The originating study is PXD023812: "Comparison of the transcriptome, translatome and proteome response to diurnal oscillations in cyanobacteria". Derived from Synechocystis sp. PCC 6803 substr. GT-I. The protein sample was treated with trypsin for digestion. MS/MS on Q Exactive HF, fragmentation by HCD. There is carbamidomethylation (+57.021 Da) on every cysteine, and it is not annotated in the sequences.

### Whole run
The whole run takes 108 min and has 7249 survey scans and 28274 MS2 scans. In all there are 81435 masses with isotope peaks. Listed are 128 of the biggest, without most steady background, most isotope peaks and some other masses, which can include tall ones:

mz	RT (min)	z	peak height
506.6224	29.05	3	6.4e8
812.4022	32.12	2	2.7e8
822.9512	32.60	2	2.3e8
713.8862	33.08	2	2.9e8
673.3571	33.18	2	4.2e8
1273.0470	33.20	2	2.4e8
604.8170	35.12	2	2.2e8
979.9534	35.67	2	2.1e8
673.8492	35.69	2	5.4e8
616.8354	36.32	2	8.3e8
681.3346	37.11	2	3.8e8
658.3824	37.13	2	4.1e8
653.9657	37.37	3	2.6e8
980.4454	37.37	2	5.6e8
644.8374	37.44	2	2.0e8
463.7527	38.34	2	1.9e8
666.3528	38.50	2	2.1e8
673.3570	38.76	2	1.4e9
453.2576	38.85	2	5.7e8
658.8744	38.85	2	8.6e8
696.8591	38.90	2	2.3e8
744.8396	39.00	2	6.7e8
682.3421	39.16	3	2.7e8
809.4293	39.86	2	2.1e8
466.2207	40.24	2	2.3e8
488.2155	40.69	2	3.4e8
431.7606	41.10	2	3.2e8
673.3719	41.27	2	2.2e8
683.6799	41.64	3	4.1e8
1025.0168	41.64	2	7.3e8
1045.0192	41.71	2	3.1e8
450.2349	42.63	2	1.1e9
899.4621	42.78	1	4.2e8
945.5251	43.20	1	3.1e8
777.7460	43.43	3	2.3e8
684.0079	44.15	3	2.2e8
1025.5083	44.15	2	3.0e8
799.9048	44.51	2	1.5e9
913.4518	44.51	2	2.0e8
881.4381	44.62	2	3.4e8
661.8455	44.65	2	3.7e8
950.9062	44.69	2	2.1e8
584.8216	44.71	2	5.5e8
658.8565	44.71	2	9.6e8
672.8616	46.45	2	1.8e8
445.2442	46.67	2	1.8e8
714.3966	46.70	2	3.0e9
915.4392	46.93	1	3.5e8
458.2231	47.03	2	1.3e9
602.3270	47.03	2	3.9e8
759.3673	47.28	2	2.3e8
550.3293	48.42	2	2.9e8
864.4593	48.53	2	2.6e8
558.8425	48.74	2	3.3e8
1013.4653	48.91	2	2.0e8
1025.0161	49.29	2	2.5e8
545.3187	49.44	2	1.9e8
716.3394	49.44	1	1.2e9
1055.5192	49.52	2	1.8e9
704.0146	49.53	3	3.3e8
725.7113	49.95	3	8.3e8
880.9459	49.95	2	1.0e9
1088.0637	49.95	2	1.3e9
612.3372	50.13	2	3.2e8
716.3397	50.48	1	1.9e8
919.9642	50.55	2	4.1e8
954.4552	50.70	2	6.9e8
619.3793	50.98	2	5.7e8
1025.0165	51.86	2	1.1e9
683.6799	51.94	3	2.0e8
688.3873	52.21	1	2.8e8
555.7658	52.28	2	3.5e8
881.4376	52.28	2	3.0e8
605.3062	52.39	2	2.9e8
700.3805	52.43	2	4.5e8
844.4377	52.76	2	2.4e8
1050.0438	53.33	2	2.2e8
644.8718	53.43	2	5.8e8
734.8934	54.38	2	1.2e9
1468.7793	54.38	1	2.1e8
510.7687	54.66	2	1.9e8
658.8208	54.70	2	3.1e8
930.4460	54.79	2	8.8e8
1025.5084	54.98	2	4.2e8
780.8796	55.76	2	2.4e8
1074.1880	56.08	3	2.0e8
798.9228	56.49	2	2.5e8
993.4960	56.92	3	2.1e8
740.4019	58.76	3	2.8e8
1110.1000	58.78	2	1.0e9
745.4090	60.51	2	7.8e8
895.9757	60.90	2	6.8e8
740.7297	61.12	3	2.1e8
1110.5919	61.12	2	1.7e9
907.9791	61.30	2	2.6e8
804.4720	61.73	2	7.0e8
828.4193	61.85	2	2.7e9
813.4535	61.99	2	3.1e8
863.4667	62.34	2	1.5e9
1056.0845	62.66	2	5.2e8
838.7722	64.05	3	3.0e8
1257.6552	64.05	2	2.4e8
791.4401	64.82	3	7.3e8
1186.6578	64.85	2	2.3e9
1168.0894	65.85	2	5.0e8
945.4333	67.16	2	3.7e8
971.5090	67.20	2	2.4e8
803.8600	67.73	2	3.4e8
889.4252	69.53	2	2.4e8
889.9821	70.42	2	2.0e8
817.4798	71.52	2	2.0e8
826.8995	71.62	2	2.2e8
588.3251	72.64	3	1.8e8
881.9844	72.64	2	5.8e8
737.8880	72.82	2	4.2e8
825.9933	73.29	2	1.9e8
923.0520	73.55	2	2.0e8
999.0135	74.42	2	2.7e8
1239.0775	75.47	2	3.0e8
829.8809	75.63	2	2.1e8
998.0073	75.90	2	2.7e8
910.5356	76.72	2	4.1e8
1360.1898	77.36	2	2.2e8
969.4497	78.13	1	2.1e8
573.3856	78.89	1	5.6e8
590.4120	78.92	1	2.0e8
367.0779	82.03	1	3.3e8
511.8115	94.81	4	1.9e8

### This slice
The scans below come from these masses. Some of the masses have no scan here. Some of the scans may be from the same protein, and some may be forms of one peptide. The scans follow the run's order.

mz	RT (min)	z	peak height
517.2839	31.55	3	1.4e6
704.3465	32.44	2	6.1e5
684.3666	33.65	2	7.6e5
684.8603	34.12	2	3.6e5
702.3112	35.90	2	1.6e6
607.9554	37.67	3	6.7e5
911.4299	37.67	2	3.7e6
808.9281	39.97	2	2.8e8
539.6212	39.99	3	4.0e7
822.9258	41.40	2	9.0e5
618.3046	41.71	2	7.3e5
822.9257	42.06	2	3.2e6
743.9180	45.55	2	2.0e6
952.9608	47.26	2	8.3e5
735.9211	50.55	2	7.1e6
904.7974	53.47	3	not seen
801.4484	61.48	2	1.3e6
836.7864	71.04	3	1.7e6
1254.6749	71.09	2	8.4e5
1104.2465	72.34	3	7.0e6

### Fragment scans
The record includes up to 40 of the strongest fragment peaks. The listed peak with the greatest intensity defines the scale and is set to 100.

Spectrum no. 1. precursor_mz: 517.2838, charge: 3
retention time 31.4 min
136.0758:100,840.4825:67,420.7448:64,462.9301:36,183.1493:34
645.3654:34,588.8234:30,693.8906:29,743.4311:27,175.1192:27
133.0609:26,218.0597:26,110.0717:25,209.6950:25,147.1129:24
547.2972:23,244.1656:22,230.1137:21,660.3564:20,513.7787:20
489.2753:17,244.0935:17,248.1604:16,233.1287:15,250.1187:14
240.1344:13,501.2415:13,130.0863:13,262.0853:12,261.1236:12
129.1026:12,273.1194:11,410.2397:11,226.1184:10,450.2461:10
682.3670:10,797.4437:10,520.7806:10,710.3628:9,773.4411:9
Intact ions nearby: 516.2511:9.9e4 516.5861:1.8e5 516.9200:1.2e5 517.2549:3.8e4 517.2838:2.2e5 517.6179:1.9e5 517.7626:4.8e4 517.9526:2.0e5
Peak assignments: [(110.0717, "immonium H"), (129.1026, "y1-18"), (130.0863, "y1-17"), (136.0758, "immonium Y"), (147.1129, "y1"), (233.1287, "a2"), (248.1604, "y2"), (261.1236, "b2"), (410.2397, "int. PIAQ"), (420.7448, "y8^2+"), (450.2461, "int. IAQH"), (462.9301, "y13^3+"), (489.2753, "y9^2+"), (547.2972, "int. PIAQH"), (588.8234, "y11^2+"), (645.3654, "y12^2+"), (682.3670, "a6"), (693.8906, "y13^2+"), (710.3628, "b6"), (743.4311, "y7"), (840.4825, "y8")]
Proposed peptide: YPIAQHPPLGEVTK
Confidence: confident, 99%
Alternative assignments: none

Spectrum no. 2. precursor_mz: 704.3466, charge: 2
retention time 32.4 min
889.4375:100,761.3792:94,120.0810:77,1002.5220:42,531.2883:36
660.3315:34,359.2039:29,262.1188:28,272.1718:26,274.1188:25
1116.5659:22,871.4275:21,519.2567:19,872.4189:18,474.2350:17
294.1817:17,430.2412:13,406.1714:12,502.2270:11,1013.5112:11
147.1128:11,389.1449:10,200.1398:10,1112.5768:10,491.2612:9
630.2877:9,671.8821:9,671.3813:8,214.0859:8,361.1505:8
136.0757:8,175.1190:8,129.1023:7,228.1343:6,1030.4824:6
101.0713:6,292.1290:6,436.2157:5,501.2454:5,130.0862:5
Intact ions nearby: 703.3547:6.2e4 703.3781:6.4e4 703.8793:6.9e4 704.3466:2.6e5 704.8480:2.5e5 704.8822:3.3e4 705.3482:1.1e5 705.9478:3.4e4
Peak assignments: [(101.0713, "immonium Q"), (120.0810, "immonium F"), (175.1190, "y1"), (200.1398, "int. NL-28"), (228.1343, "int. NL"), (262.1188, "int. FN"), (272.1718, "y2"), (274.1188, "b3-18"), (292.1290, "b3"), (359.2039, "y3"), (389.1449, "b4-17"), (406.1714, "b4"), (430.2412, "y4"), (436.2157, "y8-18^2+"), (491.2612, "a5"), (501.2454, "b5-18"), (502.2270, "b5-17"), (519.2567, "b5"), (531.2883, "y5"), (630.2877, "b6-17"), (660.3315, "y6"), (761.3792, "y7"), (871.4275, "y8-18"), (872.4189, "y8-17"), (889.4375, "y8"), (1002.5220, "y9"), (1116.5659, "y10")]
Proposed peptide: GSFNLQTETASPR
Confidence: confident, 99%
Alternative assignments: none

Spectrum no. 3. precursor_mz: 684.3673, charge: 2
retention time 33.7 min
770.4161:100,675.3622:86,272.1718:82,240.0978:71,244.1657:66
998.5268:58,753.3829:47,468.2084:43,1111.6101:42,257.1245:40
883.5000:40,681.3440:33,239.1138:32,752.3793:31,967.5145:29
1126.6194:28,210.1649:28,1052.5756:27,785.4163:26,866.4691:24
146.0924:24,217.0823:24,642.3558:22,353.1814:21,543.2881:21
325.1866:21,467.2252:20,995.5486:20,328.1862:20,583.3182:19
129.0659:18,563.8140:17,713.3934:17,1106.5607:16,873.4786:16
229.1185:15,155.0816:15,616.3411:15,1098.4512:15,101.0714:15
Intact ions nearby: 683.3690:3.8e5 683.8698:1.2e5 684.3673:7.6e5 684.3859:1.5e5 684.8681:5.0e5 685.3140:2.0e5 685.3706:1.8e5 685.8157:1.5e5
Peak assignments: [(101.0714, "a1"), (129.0659, "int. GA"), (229.1185, "int. ID"), (239.1138, "b2-18"), (240.0978, "b2-17"), (244.1657, "y2"), (257.1245, "b2"), (353.1814, "b3-17"), (467.2252, "b4-18"), (468.2084, "b4-17"), (543.2881, "y5"), (642.3558, "y6"), (675.3622, "prec-18^2+"), (713.3934, "y7"), (753.3829, "y8-17"), (770.4161, "y8"), (866.4691, "y9-17"), (883.5000, "y9"), (998.5268, "y10"), (1106.5607, "b11-18"), (1111.6101, "y11")]
Proposed peptide: QQIDLGAVNNAPK
Confidence: confident, 99%
Alternative assignments: none

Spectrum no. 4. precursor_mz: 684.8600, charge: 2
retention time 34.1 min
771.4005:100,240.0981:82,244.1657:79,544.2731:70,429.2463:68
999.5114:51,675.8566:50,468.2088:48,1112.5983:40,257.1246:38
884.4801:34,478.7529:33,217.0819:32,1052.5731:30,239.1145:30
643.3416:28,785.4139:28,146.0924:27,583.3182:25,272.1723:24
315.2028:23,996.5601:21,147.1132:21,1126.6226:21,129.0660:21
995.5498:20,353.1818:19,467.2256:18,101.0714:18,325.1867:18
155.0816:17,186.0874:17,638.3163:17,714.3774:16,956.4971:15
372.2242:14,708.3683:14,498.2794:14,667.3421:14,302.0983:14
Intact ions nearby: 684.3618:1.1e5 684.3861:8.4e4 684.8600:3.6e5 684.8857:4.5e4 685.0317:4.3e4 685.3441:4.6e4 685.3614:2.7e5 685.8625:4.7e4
Against scan 3, the neutral mass is about 0.99 Da heavier. The peaks in common include scan 3's b2 and y2. Shifted by that mass: scan 3's y5 to 544.2731, y6 to 643.3416, y7 to 714.3774, y8 to 771.4005, y9 to 884.4801.
Peak assignments: [(101.0714, "a1"), (129.0660, "int. GA"), (147.1132, "y1"), (186.0874, "int. NA"), (239.1145, "b2-18"), (240.0981, "b2-17"), (244.1657, "y2"), (257.1246, "b2"), (315.2028, "y3"), (353.1818, "b3-17"), (429.2463, "y4"), (467.2256, "b4-18"), (468.2088, "b4-17"), (544.2731, "y5"), (638.3163, "b6-17"), (643.3416, "y6"), (675.8566, "prec-18^2+"), (708.3683, "b7-18"), (714.3774, "y7"), (771.4005, "y8"), (884.4801, "y9"), (999.5114, "y10"), (1112.5983, "y11")]
Proposed peptide: QQIDLGAVN[Deamidated]NAPK
Confidence: fairly confident, 95%
Alternative assignments: none

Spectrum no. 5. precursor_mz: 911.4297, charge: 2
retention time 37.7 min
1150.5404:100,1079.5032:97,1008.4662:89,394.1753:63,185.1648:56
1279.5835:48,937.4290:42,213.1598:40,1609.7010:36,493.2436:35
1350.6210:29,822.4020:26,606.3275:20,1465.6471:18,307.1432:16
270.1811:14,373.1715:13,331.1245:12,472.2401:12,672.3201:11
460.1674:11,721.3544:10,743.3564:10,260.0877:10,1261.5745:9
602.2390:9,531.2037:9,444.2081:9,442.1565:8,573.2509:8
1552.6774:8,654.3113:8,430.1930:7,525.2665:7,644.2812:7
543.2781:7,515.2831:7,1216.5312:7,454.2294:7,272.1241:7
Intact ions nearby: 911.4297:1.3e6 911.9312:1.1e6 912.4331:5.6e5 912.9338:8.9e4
Peak assignments: [(185.1648, "a2"), (213.1598, "b2"), (260.0877, "int. GSD"), (270.1811, "b3"), (272.1241, "int. AEA"), (307.1432, "y2"), (331.1245, "int. GSDA"), (373.1715, "int. LGSD"), (394.1753, "y3"), (454.2294, "b5-18"), (472.2401, "b5"), (493.2436, "y4"), (515.2831, "a6"), (525.2665, "b6-18"), (543.2781, "b6"), (606.3275, "y5"), (654.3113, "b7-18"), (672.3201, "b7"), (721.3544, "y6"), (743.3564, "b8"), (822.4020, "y7"), (937.4290, "y8"), (1008.4662, "y9"), (1079.5032, "y10"), (1150.5404, "y11"), (1216.5312, "b13"), (1261.5745, "y12-18"), (1279.5835, "y12"), (1350.6210, "y13"), (1465.6471, "y14"), (1552.6774, "y15"), (1609.7010, "y16")]
Proposed peptide: VLGSDAEAAADTDIVSCK
Confidence: confident, 99%
Alternative assignments: none

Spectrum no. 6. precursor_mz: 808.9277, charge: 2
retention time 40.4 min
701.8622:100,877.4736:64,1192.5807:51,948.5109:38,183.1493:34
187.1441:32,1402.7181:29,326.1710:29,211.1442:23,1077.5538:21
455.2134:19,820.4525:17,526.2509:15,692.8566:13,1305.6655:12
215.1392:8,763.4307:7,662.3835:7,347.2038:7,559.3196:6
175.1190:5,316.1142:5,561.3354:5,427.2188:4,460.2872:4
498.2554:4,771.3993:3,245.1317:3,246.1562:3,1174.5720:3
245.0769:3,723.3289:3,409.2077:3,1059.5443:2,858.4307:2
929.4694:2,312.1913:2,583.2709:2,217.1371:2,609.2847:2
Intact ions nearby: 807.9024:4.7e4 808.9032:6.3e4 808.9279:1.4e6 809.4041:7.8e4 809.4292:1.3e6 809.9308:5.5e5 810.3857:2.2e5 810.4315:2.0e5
Peak assignments: [(175.1190, "y1"), (183.1493, "int. IP-28"), (187.1441, "a2"), (211.1442, "int. IP"), (215.1392, "b2"), (245.0769, "int. DE"), (246.1562, "y2"), (312.1913, "b3"), (316.1142, "int. DEA"), (326.1710, "int. PLD"), (347.2038, "y3"), (455.2134, "int. PLDE"), (460.2872, "y4"), (526.2509, "int. PLDEA"), (561.3354, "y5"), (583.2709, "int. PLDEAG"), (662.3835, "y6"), (692.8566, "y14-18^2+"), (701.8622, "y14^2+"), (763.4307, "y7"), (820.4525, "y8"), (877.4736, "y9"), (948.5109, "y10"), (1059.5443, "y11-18"), (1077.5538, "y11"), (1174.5720, "y12-18"), (1192.5807, "y12"), (1305.6655, "y13"), (1402.7181, "y14")]
Proposed peptide: TIPLDEAGGTTTLTAR
Confidence: confident, 99%
Alternative assignments: none

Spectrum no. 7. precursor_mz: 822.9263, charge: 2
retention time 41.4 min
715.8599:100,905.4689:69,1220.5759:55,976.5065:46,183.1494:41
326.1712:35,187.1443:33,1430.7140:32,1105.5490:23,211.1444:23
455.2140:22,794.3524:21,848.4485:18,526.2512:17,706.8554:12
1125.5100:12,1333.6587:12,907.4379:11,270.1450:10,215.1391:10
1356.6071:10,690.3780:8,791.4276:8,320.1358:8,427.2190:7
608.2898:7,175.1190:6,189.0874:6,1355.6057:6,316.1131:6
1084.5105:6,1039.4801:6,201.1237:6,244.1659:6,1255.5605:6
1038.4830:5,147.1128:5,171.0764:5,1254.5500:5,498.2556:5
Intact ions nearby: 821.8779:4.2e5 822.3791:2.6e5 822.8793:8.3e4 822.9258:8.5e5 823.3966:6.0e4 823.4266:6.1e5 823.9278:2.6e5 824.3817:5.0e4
Peak assignments: [(175.1190, "y1"), (183.1494, "int. IP-28"), (187.1443, "a2"), (211.1444, "int. IP"), (215.1391, "b2"), (316.1131, "int. DEA"), (326.1712, "int. PLD"), (455.2140, "int. PLDE"), (526.2512, "int. PLDEA"), (690.3780, "y6"), (706.8554, "y14-18^2+"), (715.8599, "y14^2+"), (791.4276, "y7"), (848.4485, "y8"), (905.4689, "y9"), (976.5065, "y10"), (1084.5105, "b11"), (1105.5490, "y11"), (1220.5759, "y12"), (1333.6587, "y13"), (1430.7140, "y14")]
Proposed peptide: TIPLDEAGGTT[Formyl]TLTAR
Confidence: doubtful, 30%
Alternative assignments: TIPLDEAGGTTT[Formyl]LTAR, doubtful, 25%; TIPLDEAGGTTTLT[Formyl]AR, doubtful, 25%

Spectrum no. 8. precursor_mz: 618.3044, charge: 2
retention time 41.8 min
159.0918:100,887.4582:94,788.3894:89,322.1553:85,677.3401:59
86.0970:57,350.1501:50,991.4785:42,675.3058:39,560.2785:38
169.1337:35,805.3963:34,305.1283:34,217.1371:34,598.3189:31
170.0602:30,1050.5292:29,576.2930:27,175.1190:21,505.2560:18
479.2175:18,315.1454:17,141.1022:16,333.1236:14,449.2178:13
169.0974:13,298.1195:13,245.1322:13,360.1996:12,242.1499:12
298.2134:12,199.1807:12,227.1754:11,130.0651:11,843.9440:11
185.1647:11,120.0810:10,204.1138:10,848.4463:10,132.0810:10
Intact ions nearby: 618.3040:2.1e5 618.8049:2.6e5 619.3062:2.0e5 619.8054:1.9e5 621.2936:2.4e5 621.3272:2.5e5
Peak assignments: [(86.0970, "immonium L/I"), (159.0918, "immonium W"), (175.1190, "y1"), (217.1371, "a2"), (242.1499, "int. AGI"), (245.1322, "b2"), (315.1454, "int. WQ"), (505.2560, "y4"), (576.2930, "y5"), (677.3401, "y6"), (805.3963, "y7"), (991.4785, "y8")]
Proposed peptide: LMWQTAGICR
Confidence: confident, 99%
Alternative assignments: none
Probable co-eluting peptide: WYVIDAEGQR [z=2] - b2 350.1501, y3 360.1996, b3 449.2178, y5 560.2785, y6 675.3058, y7 788.3894, y8 887.4582, y9 1050.5292

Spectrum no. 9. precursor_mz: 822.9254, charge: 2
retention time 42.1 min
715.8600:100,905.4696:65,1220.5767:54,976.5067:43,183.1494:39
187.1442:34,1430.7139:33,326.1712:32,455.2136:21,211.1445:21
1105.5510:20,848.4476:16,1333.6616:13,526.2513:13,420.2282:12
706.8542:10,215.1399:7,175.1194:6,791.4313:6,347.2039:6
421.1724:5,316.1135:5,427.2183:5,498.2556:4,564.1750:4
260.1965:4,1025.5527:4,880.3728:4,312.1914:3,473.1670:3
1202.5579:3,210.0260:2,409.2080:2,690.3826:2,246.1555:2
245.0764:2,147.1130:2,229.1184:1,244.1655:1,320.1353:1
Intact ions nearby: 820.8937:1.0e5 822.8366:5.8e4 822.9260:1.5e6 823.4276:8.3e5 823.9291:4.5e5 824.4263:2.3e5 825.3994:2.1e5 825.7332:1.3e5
Peak assignments: [(175.1194, "y1"), (183.1494, "int. IP-28"), (187.1442, "a2"), (211.1445, "int. IP"), (215.1399, "b2"), (229.1184, "int. LD"), (245.0764, "int. DE"), (246.1555, "y2"), (312.1914, "b3"), (316.1135, "int. DEA"), (326.1712, "int. PLD"), (347.2039, "y3"), (455.2136, "int. PLDE"), (526.2513, "int. PLDEA"), (690.3826, "y6"), (706.8542, "y14-18^2+"), (715.8600, "y14^2+"), (791.4313, "y7"), (848.4476, "y8"), (905.4696, "y9"), (976.5067, "y10"), (1105.5510, "y11"), (1202.5579, "y12-18"), (1220.5767, "y12"), (1333.6616, "y13"), (1430.7139, "y14")]
Proposed peptide: TIPLDEAGGTT[Formyl]TLTAR
Confidence: tentative, 40%
Alternative assignments: TIPLDEAGGTTT[Formyl]LTAR, tentative, 40%

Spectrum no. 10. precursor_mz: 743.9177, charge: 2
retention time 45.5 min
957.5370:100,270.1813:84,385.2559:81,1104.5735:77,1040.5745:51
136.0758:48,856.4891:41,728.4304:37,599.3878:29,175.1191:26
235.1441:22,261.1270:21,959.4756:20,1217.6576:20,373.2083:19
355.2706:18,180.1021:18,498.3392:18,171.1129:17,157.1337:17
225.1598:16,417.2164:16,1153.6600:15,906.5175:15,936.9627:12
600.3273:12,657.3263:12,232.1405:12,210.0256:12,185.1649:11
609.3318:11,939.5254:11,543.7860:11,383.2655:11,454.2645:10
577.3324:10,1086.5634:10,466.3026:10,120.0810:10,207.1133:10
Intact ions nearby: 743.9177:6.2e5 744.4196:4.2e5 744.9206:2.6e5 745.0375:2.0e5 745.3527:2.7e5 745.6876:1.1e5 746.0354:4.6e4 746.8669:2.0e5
Peak assignments: [(171.1129, "b2"), (175.1191, "y1"), (261.1270, "int. IM[Oxidation]"), (270.1813, "b3"), (355.2706, "a4"), (383.2655, "b4"), (385.2559, "y3"), (417.2164, "int. GVIM[Oxidation]"), (466.3026, "b5-64"), (498.3392, "y4"), (543.7860, "y9-18^2+"), (577.3324, "y10-64^2+"), (599.3878, "y5"), (600.3273, "y10-18^2+"), (609.3318, "y10^2+"), (728.4304, "y6"), (856.4891, "y7"), (939.5254, "y8-18"), (957.5370, "y8"), (1040.5745, "y9-64"), (1086.5634, "y9-18"), (1104.5735, "y9"), (1153.6600, "y10-64"), (1217.6576, "y10")]
Proposed peptide: LGVIM[Oxidation]TQETLPIR
Confidence: confident, 99%
Alternative assignments: none

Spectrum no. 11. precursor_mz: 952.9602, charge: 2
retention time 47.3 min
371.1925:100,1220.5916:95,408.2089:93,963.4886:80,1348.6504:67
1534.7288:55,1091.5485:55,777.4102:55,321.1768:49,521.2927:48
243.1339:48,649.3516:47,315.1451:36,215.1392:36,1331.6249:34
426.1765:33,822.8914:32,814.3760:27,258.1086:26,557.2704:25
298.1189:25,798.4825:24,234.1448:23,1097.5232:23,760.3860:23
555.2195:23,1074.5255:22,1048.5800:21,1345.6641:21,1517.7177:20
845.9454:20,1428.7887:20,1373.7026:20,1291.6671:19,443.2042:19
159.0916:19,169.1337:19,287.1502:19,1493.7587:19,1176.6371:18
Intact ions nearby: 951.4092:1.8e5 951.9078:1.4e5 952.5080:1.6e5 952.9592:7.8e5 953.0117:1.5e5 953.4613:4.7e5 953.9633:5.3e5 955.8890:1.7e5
Peak assignments: [(159.0916, "immonium W"), (215.1392, "a2"), (234.1448, "y2"), (243.1339, "b2"), (258.1086, "int. EQ"), (287.1502, "int. QW-28"), (315.1451, "int. QW"), (321.1768, "y3"), (371.1925, "b3"), (408.2089, "y4"), (443.2042, "int. QWQ"), (521.2927, "y5"), (557.2704, "b4"), (649.3516, "y6"), (760.3860, "y7-17"), (777.4102, "y7"), (814.3760, "b6"), (822.8914, "y13-18^2+"), (963.4886, "y8"), (1074.5255, "y9-17"), (1091.5485, "y9"), (1220.5916, "y10"), (1331.6249, "y11-17"), (1348.6504, "y11"), (1534.7288, "y12")]
Proposed peptide: LEQWQEQWQQLSSSK
Confidence: confident, 99%
Alternative assignments: none

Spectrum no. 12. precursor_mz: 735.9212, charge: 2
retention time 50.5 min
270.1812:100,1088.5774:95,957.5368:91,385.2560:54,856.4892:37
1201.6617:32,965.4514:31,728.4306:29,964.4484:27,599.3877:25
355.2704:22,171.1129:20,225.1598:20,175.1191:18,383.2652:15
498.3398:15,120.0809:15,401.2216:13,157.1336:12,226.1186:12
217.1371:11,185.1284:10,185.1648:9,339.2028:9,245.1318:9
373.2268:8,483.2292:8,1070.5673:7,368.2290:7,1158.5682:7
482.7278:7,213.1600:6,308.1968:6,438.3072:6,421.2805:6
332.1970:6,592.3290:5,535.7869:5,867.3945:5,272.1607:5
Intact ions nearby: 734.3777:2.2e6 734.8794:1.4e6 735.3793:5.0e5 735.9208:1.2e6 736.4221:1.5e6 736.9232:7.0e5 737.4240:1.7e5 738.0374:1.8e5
Compared with scan 10, the neutral mass is about 15.99 Da lighter. Shared peaks include that scan's b4, y1, y3, y4, y5, y6, y7 and y8. Shifted by that mass: that scan's y9 to 1088.5774, y10 to 1201.6617.
Peak assignments: [(171.1129, "b2"), (175.1191, "y1"), (185.1648, "int. VI-28"), (213.1600, "int. VI"), (217.1371, "int. IM-28"), (245.1318, "int. IM"), (270.1812, "b3"), (355.2704, "a4"), (368.2290, "y3-17"), (383.2652, "b4"), (385.2560, "y3"), (401.2216, "int. GVIM"), (498.3398, "y4"), (535.7869, "y9-18^2+"), (592.3290, "y10-18^2+"), (599.3877, "y5"), (728.4306, "y6"), (856.4892, "y7"), (957.5368, "y8"), (1070.5673, "y9-18"), (1088.5774, "y9"), (1201.6617, "y10")]
Proposed peptide: LGVIMTQETLPIR
Confidence: confident, 99%
Alternative assignments: none

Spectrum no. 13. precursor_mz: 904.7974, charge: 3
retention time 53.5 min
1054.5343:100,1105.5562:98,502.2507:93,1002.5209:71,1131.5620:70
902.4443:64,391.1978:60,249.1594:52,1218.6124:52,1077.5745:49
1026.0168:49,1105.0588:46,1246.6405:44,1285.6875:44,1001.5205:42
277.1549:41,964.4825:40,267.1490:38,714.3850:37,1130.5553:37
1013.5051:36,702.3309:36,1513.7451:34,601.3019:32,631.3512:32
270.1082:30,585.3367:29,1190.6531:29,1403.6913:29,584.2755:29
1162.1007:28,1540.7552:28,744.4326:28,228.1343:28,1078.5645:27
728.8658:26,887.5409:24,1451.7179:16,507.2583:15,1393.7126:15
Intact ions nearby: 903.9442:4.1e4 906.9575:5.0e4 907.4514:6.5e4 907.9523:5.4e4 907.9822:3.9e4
Peak assignments: [(249.1594, "a2"), (277.1549, "b2"), (391.1978, "b3"), (631.3512, "y6"), (744.4326, "y7"), (1001.5205, "y9"), (1026.0168, "y19^2+"), (1054.5343, "y20^2+"), (1105.0588, "y21^2+"), (1218.6124, "y23^2+"), (1403.6913, "y13"), (1540.7552, "y14")]
Proposed peptide: IYNLTGPQALTHAEMAEQLSAALNR
Confidence: fairly confident, 90%
Alternative assignments: none
Probable co-eluting peptide: FFGPDLEVTVAEPEEK [z=2] - y4 502.2507, y6 702.3309, y8 902.4443, b10 1105.5562, y10 1130.5553

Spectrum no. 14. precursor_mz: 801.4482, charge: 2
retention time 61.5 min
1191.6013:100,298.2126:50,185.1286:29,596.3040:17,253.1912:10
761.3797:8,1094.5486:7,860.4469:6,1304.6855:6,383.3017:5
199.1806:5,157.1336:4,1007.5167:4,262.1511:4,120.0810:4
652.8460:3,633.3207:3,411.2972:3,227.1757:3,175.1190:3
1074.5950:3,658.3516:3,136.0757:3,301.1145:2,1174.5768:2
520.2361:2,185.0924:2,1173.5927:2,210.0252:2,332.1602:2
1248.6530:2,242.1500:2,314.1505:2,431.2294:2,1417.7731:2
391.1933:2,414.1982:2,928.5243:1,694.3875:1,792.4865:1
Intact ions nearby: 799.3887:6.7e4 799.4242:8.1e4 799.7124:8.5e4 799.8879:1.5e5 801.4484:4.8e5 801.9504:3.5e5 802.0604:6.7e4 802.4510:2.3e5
Peak assignments: [(120.0810, "immonium F"), (157.1336, "a2"), (175.1190, "y1"), (185.0924, "int. PS"), (185.1286, "b2"), (199.1806, "int. LL-28"), (227.1757, "int. LL"), (242.1500, "int. QI"), (262.1511, "y2"), (298.2126, "b3"), (314.1505, "int. PSF-18"), (332.1602, "int. PSF"), (383.3017, "a4"), (391.1933, "y3"), (411.2972, "b4"), (431.2294, "int. PSFV"), (520.2361, "y4"), (596.3040, "y10^2+"), (633.3207, "y5"), (652.8460, "y11^2+"), (761.3797, "y6"), (860.4469, "y7"), (1007.5167, "y8"), (1094.5486, "y9"), (1173.5927, "y10-18"), (1174.5768, "y10-17"), (1191.6013, "y10"), (1304.6855, "y11"), (1417.7731, "y12")]
Proposed peptide: LALLPSFVQIEESR
Confidence: confident, 99%
Alternative assignments: none

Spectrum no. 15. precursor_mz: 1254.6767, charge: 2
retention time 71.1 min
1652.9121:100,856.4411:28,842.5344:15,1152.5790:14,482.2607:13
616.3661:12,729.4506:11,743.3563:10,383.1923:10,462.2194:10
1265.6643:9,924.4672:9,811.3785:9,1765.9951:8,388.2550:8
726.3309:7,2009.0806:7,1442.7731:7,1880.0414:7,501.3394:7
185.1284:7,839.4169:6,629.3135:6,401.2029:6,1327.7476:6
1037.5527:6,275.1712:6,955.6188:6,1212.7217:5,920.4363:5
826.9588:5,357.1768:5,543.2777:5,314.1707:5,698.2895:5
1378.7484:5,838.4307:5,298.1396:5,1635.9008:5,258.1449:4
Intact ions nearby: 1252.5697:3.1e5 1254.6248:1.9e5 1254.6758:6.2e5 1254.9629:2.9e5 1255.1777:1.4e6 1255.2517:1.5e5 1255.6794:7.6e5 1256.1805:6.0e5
Peak assignments: [(185.1284, "b2"), (258.1449, "y2-17"), (275.1712, "y2"), (314.1707, "b3"), (357.1768, "int. ENL"), (383.1923, "b4-18"), (388.2550, "y3"), (401.2029, "b4"), (482.2607, "b5-18"), (501.3394, "y4"), (616.3661, "y5"), (629.3135, "b6"), (726.3309, "b7-17"), (729.4506, "y6"), (743.3563, "b7"), (826.9588, "y14^2+"), (838.4307, "b8-18"), (839.4169, "b8-17"), (842.5344, "y7"), (856.4411, "b8"), (955.6188, "y8"), (1212.7217, "y10"), (1327.7476, "y11"), (1442.7731, "y12"), (1652.9121, "y14"), (1765.9951, "y15"), (1880.0414, "y16"), (2009.0806, "y17")]
Proposed peptide: AIESVENLPLDDQEILLDIIQK
Confidence: confident, 99%
Alternative assignments: none

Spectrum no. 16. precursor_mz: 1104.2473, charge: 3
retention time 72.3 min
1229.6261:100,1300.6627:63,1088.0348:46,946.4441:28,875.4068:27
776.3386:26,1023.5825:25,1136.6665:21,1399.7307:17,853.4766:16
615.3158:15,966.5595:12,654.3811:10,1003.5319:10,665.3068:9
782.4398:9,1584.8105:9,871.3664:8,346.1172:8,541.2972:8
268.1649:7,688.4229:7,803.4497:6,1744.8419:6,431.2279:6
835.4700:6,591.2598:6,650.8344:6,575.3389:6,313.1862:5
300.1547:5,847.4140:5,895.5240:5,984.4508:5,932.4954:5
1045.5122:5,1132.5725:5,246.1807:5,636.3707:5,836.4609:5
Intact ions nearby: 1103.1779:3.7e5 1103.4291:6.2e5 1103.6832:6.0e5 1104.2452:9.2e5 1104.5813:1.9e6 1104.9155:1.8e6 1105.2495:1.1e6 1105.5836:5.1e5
Peak assignments: [(246.1807, "y2"), (268.1649, "int. GIP"), (300.1547, "b3"), (313.1862, "int. ALQ"), (346.1172, "int. CGQ"), (431.2279, "int. PGLY"), (541.2972, "b5"), (575.3389, "y5"), (591.2598, "int. PGLYC"), (615.3158, "y11^2+"), (636.3707, "b6-18"), (650.8344, "y12^2+"), (654.3811, "b6"), (688.4229, "y6"), (782.4398, "b7"), (803.4497, "y7"), (835.4700, "b8-18"), (853.4766, "b8"), (966.5595, "b9"), (1003.5319, "y9"), (1023.5825, "b10"), (1088.0348, "y20^2+"), (1132.5725, "y10"), (1136.6665, "b11"), (1229.6261, "y11"), (1300.6627, "y12"), (1399.7307, "y13"), (1584.8105, "y15"), (1744.8419, "y16")]
Proposed peptide: EVALQLQALGIPGLYCGQVAPEGE[Methyl]DLTDIVK
Confidence: tentative, 55%
Alternative assignments: EVALQLQALGIPGLYCGQVAPE[Methyl]GEDLTDIVK, doubtful, 20%

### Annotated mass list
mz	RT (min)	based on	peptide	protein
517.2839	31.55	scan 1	YPIAQHPPLGEVTK	zam
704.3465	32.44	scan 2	GSFNLQTETASPR	zam
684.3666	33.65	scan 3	QQIDLGAVNNAPK	zam
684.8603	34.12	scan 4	QQIDLGAVN[Deamidated]NAPK	zam
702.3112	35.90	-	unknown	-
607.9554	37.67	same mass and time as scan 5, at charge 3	VLGSDAEAAADTDIVSCK	zam
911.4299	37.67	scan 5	VLGSDAEAAADTDIVSCK	zam
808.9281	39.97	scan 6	TIPLDEAGGTTTLTAR	psbV
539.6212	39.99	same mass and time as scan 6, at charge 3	TIPLDEAGGTTTLTAR	psbV
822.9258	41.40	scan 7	TIPLDEAGGTT[Formyl]TLTAR (site uncertain)	psbV
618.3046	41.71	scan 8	LMWQTAGICR	nadB
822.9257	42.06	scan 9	TIPLDEAGGTT[Formyl]TLTAR (site uncertain)	psbV
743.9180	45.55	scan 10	LGVIM[Oxidation]TQETLPIR	zam
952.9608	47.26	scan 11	LEQWQEQWQQLSSSK	nadB
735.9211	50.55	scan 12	LGVIMTQETLPIR	zam
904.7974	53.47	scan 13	IYNLTGPQALTHAEMAEQLSAALNR	Slr0317 protein (Q55924)
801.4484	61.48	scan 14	LALLPSFVQIEESR	Sll1265 protein (P73551)
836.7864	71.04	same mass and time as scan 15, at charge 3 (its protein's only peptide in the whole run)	AIESVENLPLDDQEILLDIIQK	Ssl2920 protein (P72995) (rests on one peptide)
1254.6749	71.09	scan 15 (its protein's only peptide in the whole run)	AIESVENLPLDDQEILLDIIQK	Ssl2920 protein (P72995) (rests on one peptide)
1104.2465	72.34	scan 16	EVALQLQALGIPGLYCGQVAPEGE[Methyl]DLTDIVK (uncertain)	zam, if the peptide is right

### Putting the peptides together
- Scans 1, 2, 3, 4, 5, 10 and 12: 5 peptides of Acetazolamide conferring resistance protein zam (zam, Q46363). These scans cover residues 184-215, 414-426, 432-444 and 729-741 of its 782 residues. Scan 16 may belong here too.
- Scans 8 and 11: 2 peptides of L-aspartate oxidase (nadB, P74562). These scans cover residues 434-443 and 455-469 of its 553 residues.